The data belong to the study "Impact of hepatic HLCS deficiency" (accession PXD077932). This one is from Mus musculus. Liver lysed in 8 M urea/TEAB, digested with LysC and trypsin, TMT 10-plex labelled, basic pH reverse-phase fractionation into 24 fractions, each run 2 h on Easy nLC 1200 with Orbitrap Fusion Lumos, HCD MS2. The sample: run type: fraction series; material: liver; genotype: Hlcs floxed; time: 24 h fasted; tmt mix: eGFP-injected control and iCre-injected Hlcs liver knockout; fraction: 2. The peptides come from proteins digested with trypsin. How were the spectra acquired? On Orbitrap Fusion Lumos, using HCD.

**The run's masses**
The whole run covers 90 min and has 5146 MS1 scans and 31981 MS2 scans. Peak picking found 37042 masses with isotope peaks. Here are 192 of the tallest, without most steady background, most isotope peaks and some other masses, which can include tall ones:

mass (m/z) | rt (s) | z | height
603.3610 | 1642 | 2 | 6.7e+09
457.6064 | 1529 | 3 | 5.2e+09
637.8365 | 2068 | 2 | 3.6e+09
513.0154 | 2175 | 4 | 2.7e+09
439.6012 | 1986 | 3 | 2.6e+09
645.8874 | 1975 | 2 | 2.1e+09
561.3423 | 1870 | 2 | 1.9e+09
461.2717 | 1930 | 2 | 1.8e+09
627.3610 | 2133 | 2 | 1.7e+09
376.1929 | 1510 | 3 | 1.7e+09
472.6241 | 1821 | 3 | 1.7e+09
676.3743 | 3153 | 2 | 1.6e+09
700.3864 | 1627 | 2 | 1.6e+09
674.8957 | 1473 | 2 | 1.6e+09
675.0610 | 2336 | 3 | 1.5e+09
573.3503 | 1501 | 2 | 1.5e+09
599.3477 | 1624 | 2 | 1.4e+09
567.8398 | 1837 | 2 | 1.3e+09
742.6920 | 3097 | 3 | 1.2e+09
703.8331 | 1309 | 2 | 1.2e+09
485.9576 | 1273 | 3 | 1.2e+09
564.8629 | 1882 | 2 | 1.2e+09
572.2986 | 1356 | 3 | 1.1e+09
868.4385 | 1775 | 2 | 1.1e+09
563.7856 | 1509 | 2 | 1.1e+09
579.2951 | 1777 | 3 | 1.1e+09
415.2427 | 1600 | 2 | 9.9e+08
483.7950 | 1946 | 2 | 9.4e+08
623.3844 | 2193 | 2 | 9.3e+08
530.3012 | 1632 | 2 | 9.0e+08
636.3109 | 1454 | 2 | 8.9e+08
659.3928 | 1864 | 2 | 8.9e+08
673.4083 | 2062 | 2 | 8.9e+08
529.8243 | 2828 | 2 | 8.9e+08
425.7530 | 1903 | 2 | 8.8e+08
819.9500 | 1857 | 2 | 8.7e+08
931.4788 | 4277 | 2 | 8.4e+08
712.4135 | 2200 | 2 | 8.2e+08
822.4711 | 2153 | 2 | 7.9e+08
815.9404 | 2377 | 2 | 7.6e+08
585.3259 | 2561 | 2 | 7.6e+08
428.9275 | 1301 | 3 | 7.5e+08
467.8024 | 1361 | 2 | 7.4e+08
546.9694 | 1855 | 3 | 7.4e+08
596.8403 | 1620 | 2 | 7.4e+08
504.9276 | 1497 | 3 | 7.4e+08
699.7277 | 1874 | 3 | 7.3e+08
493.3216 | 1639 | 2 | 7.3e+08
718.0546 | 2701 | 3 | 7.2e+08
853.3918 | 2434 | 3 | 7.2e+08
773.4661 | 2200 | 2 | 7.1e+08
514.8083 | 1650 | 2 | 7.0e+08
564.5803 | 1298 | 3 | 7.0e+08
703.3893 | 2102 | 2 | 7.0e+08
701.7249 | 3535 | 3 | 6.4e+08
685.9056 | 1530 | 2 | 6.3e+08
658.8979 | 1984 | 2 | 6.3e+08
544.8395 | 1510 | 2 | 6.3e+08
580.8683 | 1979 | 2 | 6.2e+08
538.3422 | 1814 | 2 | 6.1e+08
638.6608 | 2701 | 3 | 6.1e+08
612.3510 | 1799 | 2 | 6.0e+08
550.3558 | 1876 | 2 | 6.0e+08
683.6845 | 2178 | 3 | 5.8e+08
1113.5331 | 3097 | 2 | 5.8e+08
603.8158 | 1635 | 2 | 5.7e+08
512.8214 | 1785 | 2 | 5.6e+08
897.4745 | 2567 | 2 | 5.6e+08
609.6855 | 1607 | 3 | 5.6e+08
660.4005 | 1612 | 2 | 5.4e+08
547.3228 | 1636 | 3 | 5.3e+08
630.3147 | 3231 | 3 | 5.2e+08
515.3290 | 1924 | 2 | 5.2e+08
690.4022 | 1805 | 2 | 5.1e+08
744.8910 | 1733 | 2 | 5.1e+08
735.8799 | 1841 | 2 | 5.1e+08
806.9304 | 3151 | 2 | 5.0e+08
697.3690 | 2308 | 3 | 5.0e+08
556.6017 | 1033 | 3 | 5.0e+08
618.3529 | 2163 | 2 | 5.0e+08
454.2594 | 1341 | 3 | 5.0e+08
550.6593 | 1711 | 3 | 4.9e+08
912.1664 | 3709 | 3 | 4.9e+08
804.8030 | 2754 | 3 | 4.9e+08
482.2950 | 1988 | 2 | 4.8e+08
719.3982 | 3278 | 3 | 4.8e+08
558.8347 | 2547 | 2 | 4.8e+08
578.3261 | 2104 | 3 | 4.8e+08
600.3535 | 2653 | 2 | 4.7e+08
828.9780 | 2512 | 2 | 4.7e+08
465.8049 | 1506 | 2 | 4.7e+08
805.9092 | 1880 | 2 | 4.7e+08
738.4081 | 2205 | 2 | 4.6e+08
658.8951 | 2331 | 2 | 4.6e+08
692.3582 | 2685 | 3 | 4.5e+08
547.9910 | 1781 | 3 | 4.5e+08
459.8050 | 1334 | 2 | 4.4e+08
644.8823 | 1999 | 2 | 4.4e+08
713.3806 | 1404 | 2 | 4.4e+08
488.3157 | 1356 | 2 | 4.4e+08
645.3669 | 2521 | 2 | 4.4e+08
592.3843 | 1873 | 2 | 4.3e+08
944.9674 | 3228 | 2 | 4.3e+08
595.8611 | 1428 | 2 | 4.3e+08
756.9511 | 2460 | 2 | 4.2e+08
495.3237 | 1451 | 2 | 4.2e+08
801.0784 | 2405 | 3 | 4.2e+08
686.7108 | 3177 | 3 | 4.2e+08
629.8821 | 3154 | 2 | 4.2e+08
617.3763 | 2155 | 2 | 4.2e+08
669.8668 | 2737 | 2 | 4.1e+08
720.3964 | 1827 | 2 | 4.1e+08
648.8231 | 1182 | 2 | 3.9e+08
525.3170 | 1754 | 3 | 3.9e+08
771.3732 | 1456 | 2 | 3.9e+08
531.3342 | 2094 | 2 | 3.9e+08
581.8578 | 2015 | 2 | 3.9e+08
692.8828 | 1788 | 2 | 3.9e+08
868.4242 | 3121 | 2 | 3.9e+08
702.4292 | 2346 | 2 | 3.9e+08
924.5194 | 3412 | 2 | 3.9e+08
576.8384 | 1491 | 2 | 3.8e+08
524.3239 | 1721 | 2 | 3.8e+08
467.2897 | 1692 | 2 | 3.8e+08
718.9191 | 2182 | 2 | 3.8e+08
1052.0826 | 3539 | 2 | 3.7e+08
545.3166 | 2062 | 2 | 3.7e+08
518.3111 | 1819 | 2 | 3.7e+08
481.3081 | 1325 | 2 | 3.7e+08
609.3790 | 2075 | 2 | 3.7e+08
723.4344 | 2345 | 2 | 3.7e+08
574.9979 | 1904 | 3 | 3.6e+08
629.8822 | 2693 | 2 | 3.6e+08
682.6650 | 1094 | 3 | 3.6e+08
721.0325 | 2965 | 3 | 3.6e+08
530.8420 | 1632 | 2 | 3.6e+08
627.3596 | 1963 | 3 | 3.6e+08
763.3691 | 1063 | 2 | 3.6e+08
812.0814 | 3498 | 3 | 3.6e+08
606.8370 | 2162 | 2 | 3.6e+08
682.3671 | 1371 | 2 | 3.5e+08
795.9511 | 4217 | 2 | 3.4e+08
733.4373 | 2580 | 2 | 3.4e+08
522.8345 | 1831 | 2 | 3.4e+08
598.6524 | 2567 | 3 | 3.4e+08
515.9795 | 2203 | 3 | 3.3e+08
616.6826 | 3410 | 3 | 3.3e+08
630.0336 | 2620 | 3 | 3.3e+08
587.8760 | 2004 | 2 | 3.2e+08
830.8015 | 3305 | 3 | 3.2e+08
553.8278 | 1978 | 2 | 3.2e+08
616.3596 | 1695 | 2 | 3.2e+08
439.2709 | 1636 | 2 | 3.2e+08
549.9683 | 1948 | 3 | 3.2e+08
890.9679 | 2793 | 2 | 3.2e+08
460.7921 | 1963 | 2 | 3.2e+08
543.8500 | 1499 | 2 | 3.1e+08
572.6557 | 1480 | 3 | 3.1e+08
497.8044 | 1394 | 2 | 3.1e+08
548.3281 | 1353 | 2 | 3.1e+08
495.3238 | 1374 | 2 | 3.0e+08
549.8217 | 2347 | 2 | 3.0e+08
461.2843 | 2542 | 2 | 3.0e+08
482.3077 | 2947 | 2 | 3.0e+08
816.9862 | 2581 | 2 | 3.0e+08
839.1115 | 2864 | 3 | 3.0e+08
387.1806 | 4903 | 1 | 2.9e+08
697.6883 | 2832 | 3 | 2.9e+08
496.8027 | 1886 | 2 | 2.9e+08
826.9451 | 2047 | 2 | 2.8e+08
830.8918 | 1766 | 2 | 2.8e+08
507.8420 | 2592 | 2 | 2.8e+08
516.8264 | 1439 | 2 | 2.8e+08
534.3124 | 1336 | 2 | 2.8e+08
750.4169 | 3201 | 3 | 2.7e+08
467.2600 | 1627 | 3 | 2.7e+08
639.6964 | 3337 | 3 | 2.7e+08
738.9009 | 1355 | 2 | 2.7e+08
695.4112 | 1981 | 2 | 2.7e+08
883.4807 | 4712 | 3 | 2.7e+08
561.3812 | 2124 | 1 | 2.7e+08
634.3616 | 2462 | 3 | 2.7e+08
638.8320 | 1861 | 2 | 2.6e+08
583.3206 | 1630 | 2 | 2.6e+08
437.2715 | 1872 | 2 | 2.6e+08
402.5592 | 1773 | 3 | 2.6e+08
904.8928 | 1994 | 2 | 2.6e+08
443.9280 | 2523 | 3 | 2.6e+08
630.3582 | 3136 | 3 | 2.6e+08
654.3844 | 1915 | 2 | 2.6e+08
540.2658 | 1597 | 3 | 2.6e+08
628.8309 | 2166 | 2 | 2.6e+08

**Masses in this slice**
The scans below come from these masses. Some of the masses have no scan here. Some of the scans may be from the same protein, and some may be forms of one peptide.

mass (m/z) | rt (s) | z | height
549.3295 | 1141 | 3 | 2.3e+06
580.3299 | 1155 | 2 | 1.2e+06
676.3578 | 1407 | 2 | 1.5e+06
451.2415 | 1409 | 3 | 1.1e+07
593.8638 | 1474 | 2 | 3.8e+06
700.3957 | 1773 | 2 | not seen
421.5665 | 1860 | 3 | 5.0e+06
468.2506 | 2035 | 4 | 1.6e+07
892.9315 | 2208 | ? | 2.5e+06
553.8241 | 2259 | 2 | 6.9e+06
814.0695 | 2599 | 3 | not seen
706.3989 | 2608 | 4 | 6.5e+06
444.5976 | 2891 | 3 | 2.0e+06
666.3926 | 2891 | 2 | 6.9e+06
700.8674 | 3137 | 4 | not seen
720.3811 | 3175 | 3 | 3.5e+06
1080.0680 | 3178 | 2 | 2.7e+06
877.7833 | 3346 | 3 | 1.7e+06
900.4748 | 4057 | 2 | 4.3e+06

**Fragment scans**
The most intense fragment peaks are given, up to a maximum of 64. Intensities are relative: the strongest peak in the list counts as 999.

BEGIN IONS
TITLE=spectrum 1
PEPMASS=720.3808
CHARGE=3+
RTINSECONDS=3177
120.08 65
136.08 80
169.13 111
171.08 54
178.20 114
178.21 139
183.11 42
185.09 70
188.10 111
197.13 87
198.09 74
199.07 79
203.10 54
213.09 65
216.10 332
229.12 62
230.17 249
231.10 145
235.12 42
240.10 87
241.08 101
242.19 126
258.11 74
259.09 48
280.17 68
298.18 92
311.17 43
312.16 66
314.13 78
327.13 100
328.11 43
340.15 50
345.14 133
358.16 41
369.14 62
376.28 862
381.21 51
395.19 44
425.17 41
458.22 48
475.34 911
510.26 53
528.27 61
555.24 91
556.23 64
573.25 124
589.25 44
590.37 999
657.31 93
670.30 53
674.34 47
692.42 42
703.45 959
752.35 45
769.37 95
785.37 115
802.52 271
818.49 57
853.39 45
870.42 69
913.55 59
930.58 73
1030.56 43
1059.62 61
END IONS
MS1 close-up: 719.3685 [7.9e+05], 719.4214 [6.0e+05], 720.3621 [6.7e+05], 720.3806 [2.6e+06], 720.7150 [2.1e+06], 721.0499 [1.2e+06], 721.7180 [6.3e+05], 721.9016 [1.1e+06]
Ranked matches: {"NTELDPVTTEEQVLDVK[TMT6plex]": 0.99}
From: Mitofusin-2 (Mfn2, Q80U63)
Interpreted peaks:
590.37  y3
703.45  y4
475.34  y2
376.28  y1
216.10  b2
802.52  y5
230.17  intact tag
231.10  internal TE
345.14  b3
573.25  b5
169.13  internal PV-CO
188.10  a2
241.08  internal EE-H2O
327.13  b3-H2O
769.37  b7
657.31  internal PVTTEE
298.18  internal PVT
555.24  b5-H2O
197.13  internal PV
240.10  internal EQ-H2O
199.07  b2-NH3
258.11  internal EQ
198.09  b2-H2O
930.58  y6
185.09  internal DP-CO
870.42  b8
280.17  internal PVT-H2O
312.16  internal DPV
213.09  internal DP
556.23  b5-NH3
229.12  internal LD
1059.62  y7
528.27  internal PVTTE
913.55  y6-NH3
203.10  internal TT
670.30  b6
340.15  internal ELD-H2O
259.09  internal EE
458.22  b4
752.35  b7-NH3
853.39  b8-NH3
328.11  b3-NH3
358.16  internal ELD

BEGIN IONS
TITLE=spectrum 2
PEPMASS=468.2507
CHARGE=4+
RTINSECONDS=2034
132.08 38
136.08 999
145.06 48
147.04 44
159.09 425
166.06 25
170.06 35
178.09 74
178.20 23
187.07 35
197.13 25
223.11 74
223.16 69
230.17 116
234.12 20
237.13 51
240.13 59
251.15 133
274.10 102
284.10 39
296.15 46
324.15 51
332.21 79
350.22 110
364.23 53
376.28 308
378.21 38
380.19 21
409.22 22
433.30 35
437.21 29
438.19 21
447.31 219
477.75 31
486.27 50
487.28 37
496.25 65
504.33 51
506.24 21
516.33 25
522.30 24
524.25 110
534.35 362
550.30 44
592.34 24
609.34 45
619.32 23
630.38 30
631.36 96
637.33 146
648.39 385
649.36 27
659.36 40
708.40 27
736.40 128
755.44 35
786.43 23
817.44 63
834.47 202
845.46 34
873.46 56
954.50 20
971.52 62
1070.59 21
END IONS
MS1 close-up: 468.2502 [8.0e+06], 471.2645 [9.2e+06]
Ranked matches: {"YSGELHLVHWNSAK[TMT6plex]": 0.99}
From: Carbonic anhydrase 1 (Ca1, P13634)
Interpreted peaks:
136.08  immonium Y
159.09  immonium W
648.39  y4
534.35  y3
376.28  y1
447.31  y2
834.47  y5
251.15  internal LH
230.17  intact tag
350.22  internal HLV
274.10  internal SGE
631.36  y4-NH3
223.11  a2
223.16  internal LH-CO
817.44  y5-NH3
971.52  y6
364.23  internal LHL
324.15  internal HW
237.13  internal VH
486.27  y6²⁺
145.06  internal SG
296.15  internal HW-CO
487.28  internal HLVH
187.07  internal GE
477.75  y6-NH3²⁺
630.38  y4-H2O
437.21  internal GELH
708.40  y10-H2O²⁺
516.33  y3-H2O
592.34  y8²⁺
409.22  y5-NH3²⁺
1070.59  y7
438.19  internal HWN
380.19  internal ELH
954.50  y6-NH3

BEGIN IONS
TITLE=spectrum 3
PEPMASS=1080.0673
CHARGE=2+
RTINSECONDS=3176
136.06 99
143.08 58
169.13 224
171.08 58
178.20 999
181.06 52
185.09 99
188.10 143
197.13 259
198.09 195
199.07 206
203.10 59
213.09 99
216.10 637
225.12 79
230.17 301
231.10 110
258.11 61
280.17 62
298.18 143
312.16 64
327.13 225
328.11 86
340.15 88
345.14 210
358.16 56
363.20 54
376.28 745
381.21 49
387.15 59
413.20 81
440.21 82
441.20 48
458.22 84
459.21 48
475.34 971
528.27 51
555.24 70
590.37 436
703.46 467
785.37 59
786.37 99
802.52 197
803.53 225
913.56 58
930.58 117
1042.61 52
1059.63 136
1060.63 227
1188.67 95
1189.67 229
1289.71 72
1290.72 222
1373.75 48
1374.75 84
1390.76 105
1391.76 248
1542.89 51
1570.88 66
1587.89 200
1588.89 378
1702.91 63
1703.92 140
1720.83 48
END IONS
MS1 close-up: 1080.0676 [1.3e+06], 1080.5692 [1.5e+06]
The same neutral mass as scan 1, in a different charge state and at about the same time. Recurring here: that scan's b4, y1, y2, y3, y4, y5, y6 and y7.
Ranked matches: {"NTELDPVTTEEQVLDVK[TMT6plex]": 0.99}
From: Mitofusin-2 (Mfn2, Q80U63)
Interpreted peaks:
475.34  y2
376.28  y1
216.10  b2
703.46  y4
590.37  y3
230.17  intact tag
197.13  internal PV
327.13  b3-H2O
169.13  internal PV-CO
345.14  b3
199.07  b2-NH3
802.52  y5
198.09  b2-H2O
298.18  internal PVT
188.10  a2
1059.63  y7
930.58  y6
231.10  internal TE
1390.76  y10
185.09  internal DP-CO
213.09  internal DP
1188.67  y8
340.15  internal ELD-H2O
328.11  b3-NH3
458.22  b4
440.21  b4-H2O
413.20  internal DPVT
1289.71  y9
555.24  b5-H2O
312.16  internal DPV
280.17  internal PVT-H2O
258.11  internal EQ
203.10  internal TT
387.15  internal EEQ
913.56  y6-NH3
358.16  internal ELD
528.27  internal PVTTE
459.21  internal TELD
441.20  b4-NH3

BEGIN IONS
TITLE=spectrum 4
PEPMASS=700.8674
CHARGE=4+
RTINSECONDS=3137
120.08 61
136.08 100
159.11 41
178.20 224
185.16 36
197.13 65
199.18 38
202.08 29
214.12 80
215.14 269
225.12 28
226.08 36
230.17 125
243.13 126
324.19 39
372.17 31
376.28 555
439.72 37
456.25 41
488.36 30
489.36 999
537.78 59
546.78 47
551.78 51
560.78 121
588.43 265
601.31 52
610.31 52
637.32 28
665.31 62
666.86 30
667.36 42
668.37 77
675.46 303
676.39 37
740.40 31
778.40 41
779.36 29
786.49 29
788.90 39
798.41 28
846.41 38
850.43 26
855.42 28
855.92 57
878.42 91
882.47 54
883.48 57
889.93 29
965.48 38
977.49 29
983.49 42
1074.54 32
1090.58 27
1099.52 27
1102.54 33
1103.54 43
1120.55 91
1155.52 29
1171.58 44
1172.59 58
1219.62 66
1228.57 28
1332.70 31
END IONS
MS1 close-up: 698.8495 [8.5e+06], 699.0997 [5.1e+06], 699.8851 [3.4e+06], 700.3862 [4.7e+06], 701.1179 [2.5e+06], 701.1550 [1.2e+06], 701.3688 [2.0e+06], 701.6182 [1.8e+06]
Ranked matches: {"EIVNVGHSFHVIFDDSSNQSVLK[TMT6plex]": 0.99}
From: Carbonic anhydrase 1 (Ca1, P13634)
Interpreted peaks:
489.36  y2
376.28  y1
675.46  y4
215.14  a2
588.43  y3
243.13  b2
230.17  intact tag
560.78  b10²⁺
1120.55  b10
214.12  internal VN
1219.62  b11
120.08  immonium F
855.92  b15²⁺ 13C
601.31  b11-H2O²⁺
610.31  b11²⁺
551.78  b10-H2O²⁺
1103.54  b10-H2O 13C
983.49  b9
667.36  b12²⁺ 13C
456.25  b4
788.90  b14-H2O²⁺
324.19  b3-H2O
965.48  b9-H2O
846.41  b15-H2O²⁺
1102.54  b10-H2O
740.40  b13²⁺
1332.70  b12
372.17  internal HSF
666.86  b12²⁺
889.93  b16-H2O²⁺
786.49  y5-NH3
202.08  internal SN
225.12  b2-H2O
855.42  b15²⁺

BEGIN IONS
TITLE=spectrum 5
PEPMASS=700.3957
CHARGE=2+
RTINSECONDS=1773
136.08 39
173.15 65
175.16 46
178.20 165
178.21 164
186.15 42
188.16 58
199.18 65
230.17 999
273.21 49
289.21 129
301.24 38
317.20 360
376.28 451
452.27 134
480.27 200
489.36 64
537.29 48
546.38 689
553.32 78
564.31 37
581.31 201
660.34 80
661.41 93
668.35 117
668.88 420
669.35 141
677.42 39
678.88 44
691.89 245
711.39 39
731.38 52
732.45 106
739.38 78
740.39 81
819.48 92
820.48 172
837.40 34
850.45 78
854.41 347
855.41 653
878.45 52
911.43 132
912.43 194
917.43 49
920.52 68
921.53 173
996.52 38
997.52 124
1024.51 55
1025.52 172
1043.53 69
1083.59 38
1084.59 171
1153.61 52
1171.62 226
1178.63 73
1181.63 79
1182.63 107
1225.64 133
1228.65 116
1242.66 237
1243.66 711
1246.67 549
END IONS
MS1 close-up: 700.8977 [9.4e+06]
Ranked matches: {"[TMT6plex]-SYTSDLQK[TMT6plex]": 0.75, "[TMT6plex]-SYTSDQLK[TMT6plex]": 0.25}
From: LIM domain only 7 (Lmo7, A0AAQ4VMW3), if the peptide is right
Interpreted peaks for the leading candidate:
230.17  intact tag
376.28  y1
317.20  b1
581.31  b3
480.27  b2
452.27  a2
289.21  a1
668.35  b4
732.45  y4
819.48  y5
553.32  a3
920.52  y6
1024.51  b7
878.45  b6-H2O
136.08  immonium Y
1083.59  y7
996.52  a7

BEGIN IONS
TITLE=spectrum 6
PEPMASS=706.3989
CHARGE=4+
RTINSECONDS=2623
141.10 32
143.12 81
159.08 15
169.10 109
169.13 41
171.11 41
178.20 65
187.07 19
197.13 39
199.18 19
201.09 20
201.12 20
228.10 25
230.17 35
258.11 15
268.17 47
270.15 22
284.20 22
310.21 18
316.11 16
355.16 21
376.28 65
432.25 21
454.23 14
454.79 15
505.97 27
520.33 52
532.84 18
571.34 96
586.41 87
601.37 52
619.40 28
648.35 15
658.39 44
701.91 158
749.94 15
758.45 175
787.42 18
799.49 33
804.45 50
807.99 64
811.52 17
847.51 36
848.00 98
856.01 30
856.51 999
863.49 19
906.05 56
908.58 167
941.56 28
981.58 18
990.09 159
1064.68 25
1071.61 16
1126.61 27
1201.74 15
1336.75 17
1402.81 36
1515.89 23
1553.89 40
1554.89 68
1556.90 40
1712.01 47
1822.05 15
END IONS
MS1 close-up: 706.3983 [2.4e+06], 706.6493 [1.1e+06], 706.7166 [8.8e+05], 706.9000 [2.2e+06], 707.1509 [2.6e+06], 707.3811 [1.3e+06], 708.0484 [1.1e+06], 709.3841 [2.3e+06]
Ranked matches: {"GLLSSAEGEPAVPVLSNHRPPQPLK[TMT6plex]": 0.99}
From: Carbonic anhydrase 1 (Ca1, P13634)
Interpreted peaks:
856.51  y13²⁺
758.45  y11²⁺
908.58  y6
990.09  y16²⁺
701.91  y10²⁺
169.10  internal PA
848.00  y13-NH3²⁺
571.34  y13³⁺
586.41  y3
143.12  a2
376.28  y1
807.99  y12²⁺
906.05  y14²⁺
601.37  y8²⁺
268.17  internal PAV
1712.01  y13
658.39  y9²⁺
171.11  b2
169.13  internal VP-CO
197.13  internal VP
1402.81  y10
847.51  y13-H2O²⁺
230.17  intact tag
141.10  internal PA-CO
941.56  y15²⁺
505.97  y11³⁺
1064.68  y7
1515.89  y11
284.20  b3
355.16  internal GEPA
201.12  internal LS
201.09  internal AE
187.07  internal EG
532.84  y7²⁺
981.58  y16-NH3²⁺
310.21  internal PVL
811.52  y5
316.11  internal EGE
1201.74  y8
258.11  internal AEG
454.79  y6²⁺
648.35  internal PVLSNH
749.94  y11-NH3²⁺
159.08  internal SA

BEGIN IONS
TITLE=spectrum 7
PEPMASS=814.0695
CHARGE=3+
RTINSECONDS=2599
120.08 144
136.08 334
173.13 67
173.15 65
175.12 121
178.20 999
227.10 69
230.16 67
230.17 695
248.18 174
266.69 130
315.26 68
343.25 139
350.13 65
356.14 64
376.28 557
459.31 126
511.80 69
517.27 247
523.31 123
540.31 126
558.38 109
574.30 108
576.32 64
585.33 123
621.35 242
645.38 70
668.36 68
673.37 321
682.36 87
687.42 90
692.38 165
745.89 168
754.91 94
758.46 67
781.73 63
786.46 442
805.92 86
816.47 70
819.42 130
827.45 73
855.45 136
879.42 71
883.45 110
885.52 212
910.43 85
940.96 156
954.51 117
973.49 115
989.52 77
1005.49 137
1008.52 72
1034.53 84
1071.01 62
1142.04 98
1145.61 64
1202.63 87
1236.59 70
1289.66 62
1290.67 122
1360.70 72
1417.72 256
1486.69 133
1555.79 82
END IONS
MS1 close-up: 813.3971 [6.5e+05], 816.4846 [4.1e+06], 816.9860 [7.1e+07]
Ranked matches: {"[TMT6plex]-LYDAYVSYSDC[Carbamidomethyl]PEDRK[TMT6plex] picked at isotope +1": 0.99}
From: Single Ig IL-1-related receptor (Sigirr, Q9JLZ8)
Interpreted peaks:
230.17  intact tag
376.28  y1
136.08  immonium Y
517.27  y6²⁺
621.35  b3
692.38  b4
343.25  b1
855.45  b5
266.69  y2²⁺
954.51  b6
827.45  a5
315.26  a1
350.13  internal YDA

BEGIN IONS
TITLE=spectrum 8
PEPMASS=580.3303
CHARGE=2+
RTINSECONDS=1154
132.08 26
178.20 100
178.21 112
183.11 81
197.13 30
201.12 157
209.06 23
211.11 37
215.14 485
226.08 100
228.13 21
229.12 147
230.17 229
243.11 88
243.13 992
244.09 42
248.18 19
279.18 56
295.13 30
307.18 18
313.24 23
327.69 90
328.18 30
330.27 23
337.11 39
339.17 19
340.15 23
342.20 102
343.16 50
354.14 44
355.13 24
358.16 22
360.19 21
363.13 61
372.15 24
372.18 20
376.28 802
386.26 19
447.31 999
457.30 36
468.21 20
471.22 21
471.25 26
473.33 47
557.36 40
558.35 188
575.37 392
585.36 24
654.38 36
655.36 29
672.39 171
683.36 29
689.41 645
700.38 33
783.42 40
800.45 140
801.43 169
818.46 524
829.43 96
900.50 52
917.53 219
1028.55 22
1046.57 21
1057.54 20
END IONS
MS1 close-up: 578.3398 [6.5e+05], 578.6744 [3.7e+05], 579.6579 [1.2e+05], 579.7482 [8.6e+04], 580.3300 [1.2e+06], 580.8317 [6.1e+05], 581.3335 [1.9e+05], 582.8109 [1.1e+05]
Ranked matches: {"LEVENQAK[TMT6plex]": 0.99}
From: Conserved oligomeric Golgi complex subunit 5 (Cog5, Q8C0L8)
Interpreted peaks:
447.31  y2
243.13  b2
376.28  y1
689.41  y4
818.46  y5
215.14  a2
575.37  y3
230.17  intact tag
917.53  y6
558.35  y3-NH3
672.39  y4-NH3
801.43  y5-NH3
201.12  internal EV-CO
229.12  internal EV
800.45  y5-H2O
342.20  b3
226.08  internal EN-H2O
243.11  internal NQ
900.50  y6-NH3
343.16  internal VEN
354.14  internal ENQ-H2O
244.09  internal EN
557.36  y3-H2O
211.11  internal EV-H2O
471.25  b4
372.15  internal ENQ
340.15  internal EVE-H2O
1028.55  y7-H2O
358.16  internal EVE
471.22  internal VENQ
1046.57  y7

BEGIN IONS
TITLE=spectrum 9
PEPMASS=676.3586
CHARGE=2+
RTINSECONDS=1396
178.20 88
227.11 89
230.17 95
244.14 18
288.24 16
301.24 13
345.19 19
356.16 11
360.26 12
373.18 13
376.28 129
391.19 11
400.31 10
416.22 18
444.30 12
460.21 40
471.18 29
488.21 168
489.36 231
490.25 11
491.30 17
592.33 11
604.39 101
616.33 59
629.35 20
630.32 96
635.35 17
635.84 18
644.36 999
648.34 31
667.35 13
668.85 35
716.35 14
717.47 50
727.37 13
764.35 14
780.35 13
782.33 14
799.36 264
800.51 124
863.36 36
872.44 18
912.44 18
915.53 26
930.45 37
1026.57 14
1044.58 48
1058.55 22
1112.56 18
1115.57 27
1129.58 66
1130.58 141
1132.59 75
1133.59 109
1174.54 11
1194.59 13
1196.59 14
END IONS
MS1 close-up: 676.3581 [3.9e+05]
Ranked matches: {"SREDM[Oxidation]IDIK[TMT6plex]": 0.99}
From: Ras-related protein Rab-6A (Rab6a, P35279)
Interpreted peaks:
644.36  precursor-CH4SO²⁺
799.36  b7-CH4SO
489.36  y2
488.21  b4
376.28  y1
800.51  y5-CH4SO
604.39  y3
230.17  intact tag
227.11  b2-NH3
717.47  y4
1044.58  y7-CH4SO
460.21  a4
863.36  b7
471.18  b4-NH3
915.53  y6-CH4SO
345.19  a3
244.14  b2
912.44  b8-CH4SO
373.18  b3
667.35  precursor-H2O²⁺
356.16  b3-NH3

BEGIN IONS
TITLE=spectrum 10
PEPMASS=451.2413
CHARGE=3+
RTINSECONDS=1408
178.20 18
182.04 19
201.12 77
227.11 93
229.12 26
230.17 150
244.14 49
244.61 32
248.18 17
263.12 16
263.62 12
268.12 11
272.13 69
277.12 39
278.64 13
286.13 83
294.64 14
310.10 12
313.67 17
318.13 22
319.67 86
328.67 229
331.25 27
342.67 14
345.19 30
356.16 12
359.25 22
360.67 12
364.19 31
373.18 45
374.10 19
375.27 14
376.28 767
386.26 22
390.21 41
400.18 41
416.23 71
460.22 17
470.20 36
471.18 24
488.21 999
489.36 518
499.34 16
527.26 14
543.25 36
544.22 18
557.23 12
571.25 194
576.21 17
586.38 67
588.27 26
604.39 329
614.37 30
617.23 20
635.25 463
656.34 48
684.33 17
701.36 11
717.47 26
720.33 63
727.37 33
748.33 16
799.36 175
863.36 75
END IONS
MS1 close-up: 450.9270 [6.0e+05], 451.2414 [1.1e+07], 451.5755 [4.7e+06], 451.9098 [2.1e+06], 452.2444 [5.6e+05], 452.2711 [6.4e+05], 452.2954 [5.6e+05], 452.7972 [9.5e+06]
Same neutral mass as scan 9, in a different charge state and at about the same time. Recurring here: that scan's b2, b3, b4, b7, y1, y2, y3 and y4.
Ranked matches: {"SREDM[Oxidation]IDIK[TMT6plex]": 0.99}
From: Ras-related protein Rab-6A (Rab6a, P35279)
Interpreted peaks:
488.21  b4
376.28  y1
489.36  y2
635.25  b5
604.39  y3
571.25  b5-CH4SO
799.36  b7-CH4SO
230.17  intact tag
227.11  b2-NH3
201.12  internal ID-CO
863.36  b7
586.38  y3-H2O
720.33  a6
244.14  b2
373.18  b3
470.20  b4-H2O
244.61  b4²⁺
345.19  a3
717.47  y4
229.12  internal ID
471.18  b4-NH3
318.13  b5²⁺
359.25  y1-NH3
617.23  b5-H2O
460.22  a4
684.33  b6-CH4SO
748.33  b6
356.16  b3-NH3

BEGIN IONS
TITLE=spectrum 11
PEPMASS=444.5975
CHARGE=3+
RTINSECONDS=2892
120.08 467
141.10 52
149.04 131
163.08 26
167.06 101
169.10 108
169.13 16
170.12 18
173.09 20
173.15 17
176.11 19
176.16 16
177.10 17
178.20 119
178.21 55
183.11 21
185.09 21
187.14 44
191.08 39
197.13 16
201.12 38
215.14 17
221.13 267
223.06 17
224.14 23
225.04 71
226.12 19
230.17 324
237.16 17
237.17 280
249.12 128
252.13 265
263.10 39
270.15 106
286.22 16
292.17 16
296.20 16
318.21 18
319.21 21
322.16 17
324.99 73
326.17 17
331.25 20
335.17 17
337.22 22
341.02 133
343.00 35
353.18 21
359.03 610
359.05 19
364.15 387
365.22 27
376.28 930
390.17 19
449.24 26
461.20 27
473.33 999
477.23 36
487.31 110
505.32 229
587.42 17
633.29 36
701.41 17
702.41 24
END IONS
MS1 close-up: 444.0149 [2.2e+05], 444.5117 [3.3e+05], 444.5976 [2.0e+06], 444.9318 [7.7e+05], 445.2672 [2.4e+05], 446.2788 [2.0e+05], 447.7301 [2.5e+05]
Ranked matches: {"TFDLPATIPK[TMT6plex]": 0.95}
From: Intercellular adhesion molecule 1 (Icam1, P13597)
Interpreted peaks:
473.33  y2
376.28  y1
120.08  immonium F
364.15  b3
230.17  intact tag
237.17  y2²⁺
221.13  a2
252.13  internal PAT-H2O
249.12  b2
169.10  internal PA
270.15  internal PAT
141.10  internal PA-CO
187.14  internal TI-CO
263.10  internal FD
477.23  b4
449.24  a4
173.09  internal AT
215.14  internal TI
326.17  internal DLP
197.13  internal TI-H2O

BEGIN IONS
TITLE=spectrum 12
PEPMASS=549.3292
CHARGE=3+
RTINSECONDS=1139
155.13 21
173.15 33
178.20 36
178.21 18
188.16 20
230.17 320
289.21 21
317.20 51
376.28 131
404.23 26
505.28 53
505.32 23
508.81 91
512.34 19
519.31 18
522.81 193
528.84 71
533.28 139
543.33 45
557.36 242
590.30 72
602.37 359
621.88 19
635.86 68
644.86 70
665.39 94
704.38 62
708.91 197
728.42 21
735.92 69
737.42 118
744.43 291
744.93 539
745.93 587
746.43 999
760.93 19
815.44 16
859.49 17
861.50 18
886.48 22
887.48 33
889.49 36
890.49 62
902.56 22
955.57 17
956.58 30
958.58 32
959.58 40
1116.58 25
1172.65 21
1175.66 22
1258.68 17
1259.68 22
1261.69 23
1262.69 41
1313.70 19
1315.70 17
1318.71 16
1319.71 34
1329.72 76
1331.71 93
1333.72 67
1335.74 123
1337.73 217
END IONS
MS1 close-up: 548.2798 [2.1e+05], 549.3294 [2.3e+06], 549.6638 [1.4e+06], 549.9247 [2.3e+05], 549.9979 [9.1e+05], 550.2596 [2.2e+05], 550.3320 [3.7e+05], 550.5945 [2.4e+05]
Ranked matches: {"[TMT6plex]-SSEGPK[TMT6plex]PEK[TMT6plex]": 0.99}
From: Protein PRRC2C (Prrc2c, Q3TLH4)
Interpreted peaks:
602.37  y3
230.17  intact tag
557.36  y6²⁺
522.81  b6²⁺
533.28  b3
376.28  y1
665.39  y8²⁺
590.30  b4
528.84  y5²⁺
635.86  b8²⁺
505.28  a3
317.20  b1
543.33  precursor-H2O³⁺
404.23  b2
505.32  y2
289.21  a1
512.34  internal GPK[TMT6plex]
621.88  y7²⁺

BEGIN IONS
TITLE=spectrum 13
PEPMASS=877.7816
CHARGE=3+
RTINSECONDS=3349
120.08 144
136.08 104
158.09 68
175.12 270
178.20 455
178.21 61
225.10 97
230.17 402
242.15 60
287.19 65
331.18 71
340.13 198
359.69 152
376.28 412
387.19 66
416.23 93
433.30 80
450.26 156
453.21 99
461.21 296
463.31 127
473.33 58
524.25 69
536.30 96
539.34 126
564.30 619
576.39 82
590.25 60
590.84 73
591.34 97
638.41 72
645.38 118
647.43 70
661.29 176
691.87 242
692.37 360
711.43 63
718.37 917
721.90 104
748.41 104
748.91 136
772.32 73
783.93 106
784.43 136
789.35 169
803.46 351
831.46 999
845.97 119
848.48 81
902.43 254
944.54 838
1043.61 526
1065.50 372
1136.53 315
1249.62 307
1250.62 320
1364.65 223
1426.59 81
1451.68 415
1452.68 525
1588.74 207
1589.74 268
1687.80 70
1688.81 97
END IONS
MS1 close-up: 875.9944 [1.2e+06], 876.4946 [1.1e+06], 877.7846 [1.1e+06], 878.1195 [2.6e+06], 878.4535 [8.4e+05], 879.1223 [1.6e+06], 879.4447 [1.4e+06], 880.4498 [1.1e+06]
Ranked matches: {"[TMT6plex]-GYNPGLLVHSDLAYLQAEGGGDR": 0.99}
From: Nuclear factor NF-kappa-B p105 subunit (Nfkb1, P25799)
Interpreted peaks:
831.46  b6
718.37  b5
944.54  b7
564.30  b3
1043.61  b8
1452.68  y14 13C
1451.68  y14
230.17  intact tag
1065.50  y10
692.37  b11²⁺ 13C
803.46  a6
1250.62  y12 13C
1136.53  y11
1249.62  y12
461.21  y5
175.12  y1
1589.74  y15 13C
902.43  y9
691.87  b11²⁺
1364.65  y13
1588.74  y15
340.13  internal HSD
661.29  y7
789.35  y8
450.26  b2
784.43  b13²⁺ 13C
748.91  b12²⁺ 13C
783.93  b13²⁺
136.08  immonium Y
748.41  b12²⁺
453.21  internal HSDL
1688.81  y16 13C
225.10  internal HS
591.34  b9²⁺ 13C
536.30  a3
590.84  b9²⁺
772.32  y8-NH3
1687.80  y16
524.25  y10-H2O²⁺
158.09  y1-NH3
387.19  internal SDLA
287.19  b1
590.25  y6
242.15  internal LQ

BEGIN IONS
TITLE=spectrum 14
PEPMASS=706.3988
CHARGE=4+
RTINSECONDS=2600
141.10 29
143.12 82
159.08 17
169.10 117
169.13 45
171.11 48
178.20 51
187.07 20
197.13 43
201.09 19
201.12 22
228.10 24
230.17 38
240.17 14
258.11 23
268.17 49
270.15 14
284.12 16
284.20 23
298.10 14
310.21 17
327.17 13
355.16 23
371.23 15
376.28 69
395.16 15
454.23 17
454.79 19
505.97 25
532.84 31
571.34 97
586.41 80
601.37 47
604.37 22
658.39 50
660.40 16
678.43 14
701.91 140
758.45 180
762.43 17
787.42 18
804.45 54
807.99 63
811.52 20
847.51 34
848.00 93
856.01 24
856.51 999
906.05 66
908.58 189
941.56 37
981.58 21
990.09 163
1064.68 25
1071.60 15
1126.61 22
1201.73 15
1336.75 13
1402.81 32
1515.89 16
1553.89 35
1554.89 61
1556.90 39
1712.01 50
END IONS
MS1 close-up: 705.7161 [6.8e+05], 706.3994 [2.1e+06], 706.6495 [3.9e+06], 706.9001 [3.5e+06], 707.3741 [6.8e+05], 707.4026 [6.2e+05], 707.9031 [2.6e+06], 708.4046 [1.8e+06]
The same precursor as scan 6 and at about the same time. Shared peaks include that scan's y11³⁺, y12²⁺, y13, y13²⁺, y13³⁺, y14²⁺, y15²⁺ and y16²⁺.
Ranked matches: {"GLLSSAEGEPAVPVLSNHRPPQPLK[TMT6plex]": 0.99}
From: Carbonic anhydrase 1 (Ca1, P13634)
Interpreted peaks:
856.51  y13²⁺
908.58  y6
758.45  y11²⁺
990.09  y16²⁺
701.91  y10²⁺
169.10  internal PA
571.34  y13³⁺
848.00  y13-NH3²⁺
143.12  a2
586.41  y3
376.28  y1
906.05  y14²⁺
807.99  y12²⁺
1712.01  y13
658.39  y9²⁺
268.17  internal PAV
171.11  b2
601.37  y8²⁺
169.13  internal VP-CO
197.13  internal VP
230.17  intact tag
941.56  y15²⁺
847.51  y13-H2O²⁺
1402.81  y10
532.84  y7²⁺
141.10  internal PA-CO
505.97  y11³⁺
1064.68  y7
284.20  b3
355.16  internal GEPA
258.11  internal AEG
201.12  internal LS
604.37  y14³⁺
981.58  y16-NH3²⁺
187.07  internal EG
811.52  y5
201.09  internal AE
454.79  y6²⁺
310.21  internal PVL
159.08  internal SA
284.12  internal GEP
1515.89  y11
660.40  y16³⁺
371.23  b4
1201.73  y8

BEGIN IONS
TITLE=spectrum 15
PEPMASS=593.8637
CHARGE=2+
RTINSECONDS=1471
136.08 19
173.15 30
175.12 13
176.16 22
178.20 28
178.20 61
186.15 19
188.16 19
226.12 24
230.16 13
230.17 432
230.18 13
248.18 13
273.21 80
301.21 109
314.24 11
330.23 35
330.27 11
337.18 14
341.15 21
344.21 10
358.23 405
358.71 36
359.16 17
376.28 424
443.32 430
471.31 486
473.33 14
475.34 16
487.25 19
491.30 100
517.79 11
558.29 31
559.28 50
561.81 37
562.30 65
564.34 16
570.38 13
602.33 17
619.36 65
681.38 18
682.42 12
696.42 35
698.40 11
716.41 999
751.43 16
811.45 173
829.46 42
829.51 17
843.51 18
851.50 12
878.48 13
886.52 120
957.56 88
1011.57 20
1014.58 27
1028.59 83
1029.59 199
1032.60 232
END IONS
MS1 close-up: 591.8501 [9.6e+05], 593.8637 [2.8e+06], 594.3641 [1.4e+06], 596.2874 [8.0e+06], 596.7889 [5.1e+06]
Ranked matches: {"[TMT6plex]-AGIPQDK[TMT6plex]": 0.99}
From: Solute carrier family 2, facilitated glucose transporter member 9 (Slc2a9, Q3T9X0)
Interpreted peaks:
716.41  y4
471.31  b3
230.17  intact tag
443.32  a3
376.28  y1
358.23  b2
811.45  b6
886.52  y6
301.21  b1
491.30  y2
273.21  a1
619.36  y3
358.71  y4²⁺
696.42  b5
330.23  a2
226.12  internal PQ
341.15  internal PQD
829.51  y5
602.33  y3-NH3
698.40  y4-H2O

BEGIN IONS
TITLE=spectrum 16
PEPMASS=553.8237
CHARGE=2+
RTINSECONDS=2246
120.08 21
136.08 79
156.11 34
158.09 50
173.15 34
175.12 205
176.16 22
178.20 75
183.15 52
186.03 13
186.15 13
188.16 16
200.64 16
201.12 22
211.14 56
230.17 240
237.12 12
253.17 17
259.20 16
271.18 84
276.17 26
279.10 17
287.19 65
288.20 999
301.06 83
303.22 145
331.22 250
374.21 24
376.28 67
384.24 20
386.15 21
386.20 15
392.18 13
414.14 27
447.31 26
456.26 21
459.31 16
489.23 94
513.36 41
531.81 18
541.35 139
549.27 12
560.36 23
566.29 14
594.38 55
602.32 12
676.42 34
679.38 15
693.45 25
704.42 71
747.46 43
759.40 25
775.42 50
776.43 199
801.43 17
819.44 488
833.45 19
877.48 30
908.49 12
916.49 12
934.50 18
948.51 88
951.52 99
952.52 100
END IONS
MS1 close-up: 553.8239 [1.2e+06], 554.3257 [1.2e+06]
Ranked matches: {"[TMT6plex]-TPLYDLR": 0.99}
From: Protein MEMO1 (Memo1, Q91VH6)
Interpreted peaks:
288.20  y2
819.44  b5
331.22  b1
230.17  intact tag
175.12  y1
776.43  y6
303.22  a1
541.35  b3
489.23  internal PLYD
271.18  y2-NH3
136.08  immonium Y
704.42  b4
211.14  internal PL
183.15  internal PL-CO
158.09  y1-NH3
513.36  a3
676.42  a4
759.40  y6-NH3
374.21  internal PLY
801.43  b5-H2O
279.10  internal YD
386.20  y3-NH3
679.38  y5
566.29  y4
392.18  internal LYD
602.32  internal PLYDL
549.27  y4-NH3

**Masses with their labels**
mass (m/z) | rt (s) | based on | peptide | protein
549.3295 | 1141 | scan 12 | [TMT6plex]-SSEGPK[TMT6plex]PEK[TMT6plex] | Prrc2c
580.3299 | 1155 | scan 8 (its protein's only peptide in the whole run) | LEVENQAK[TMT6plex] | Cog5 (rests on one peptide)
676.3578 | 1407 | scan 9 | SREDM[Oxidation]IDIK[TMT6plex] | Rab6a
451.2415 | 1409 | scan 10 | SREDM[Oxidation]IDIK[TMT6plex] | Rab6a
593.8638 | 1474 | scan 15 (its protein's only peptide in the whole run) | [TMT6plex]-AGIPQDK[TMT6plex] | Slc2a9 (rests on one peptide)
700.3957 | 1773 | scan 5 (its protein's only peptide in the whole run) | [TMT6plex]-SYTSDLQK[TMT6plex] (uncertain) | Lmo7, if the peptide is right (rests on one peptide)
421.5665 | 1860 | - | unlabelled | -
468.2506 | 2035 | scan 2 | YSGELHLVHWNSAK[TMT6plex] | Ca1
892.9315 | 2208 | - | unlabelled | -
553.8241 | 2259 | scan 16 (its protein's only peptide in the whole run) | [TMT6plex]-TPLYDLR | Memo1 (rests on one peptide)
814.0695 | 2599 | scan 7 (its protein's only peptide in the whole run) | [TMT6plex]-LYDAYVSYSDC[Carbamidomethyl]PEDRK[TMT6plex] picked at isotope +1 | Sigirr (rests on one peptide)
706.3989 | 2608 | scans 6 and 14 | GLLSSAEGEPAVPVLSNHRPPQPLK[TMT6plex] | Ca1
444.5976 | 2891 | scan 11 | TFDLPATIPK[TMT6plex] | Icam1
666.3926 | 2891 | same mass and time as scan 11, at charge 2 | TFDLPATIPK[TMT6plex] | Icam1
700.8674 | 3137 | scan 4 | EIVNVGHSFHVIFDDSSNQSVLK[TMT6plex] | Ca1
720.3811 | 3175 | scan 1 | NTELDPVTTEEQVLDVK[TMT6plex] | Mfn2
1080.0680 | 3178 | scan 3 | NTELDPVTTEEQVLDVK[TMT6plex] | Mfn2
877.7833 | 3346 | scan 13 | [TMT6plex]-GYNPGLLVHSDLAYLQAEGGGDR | Nfkb1
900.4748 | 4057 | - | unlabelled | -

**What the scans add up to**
- Scans 2, 4, 6 and 14: 3 peptides of Carbonic anhydrase 1 (Ca1, P13634). These scans cover residues 59-81, 115-128 and 229-253 of its 261 residues.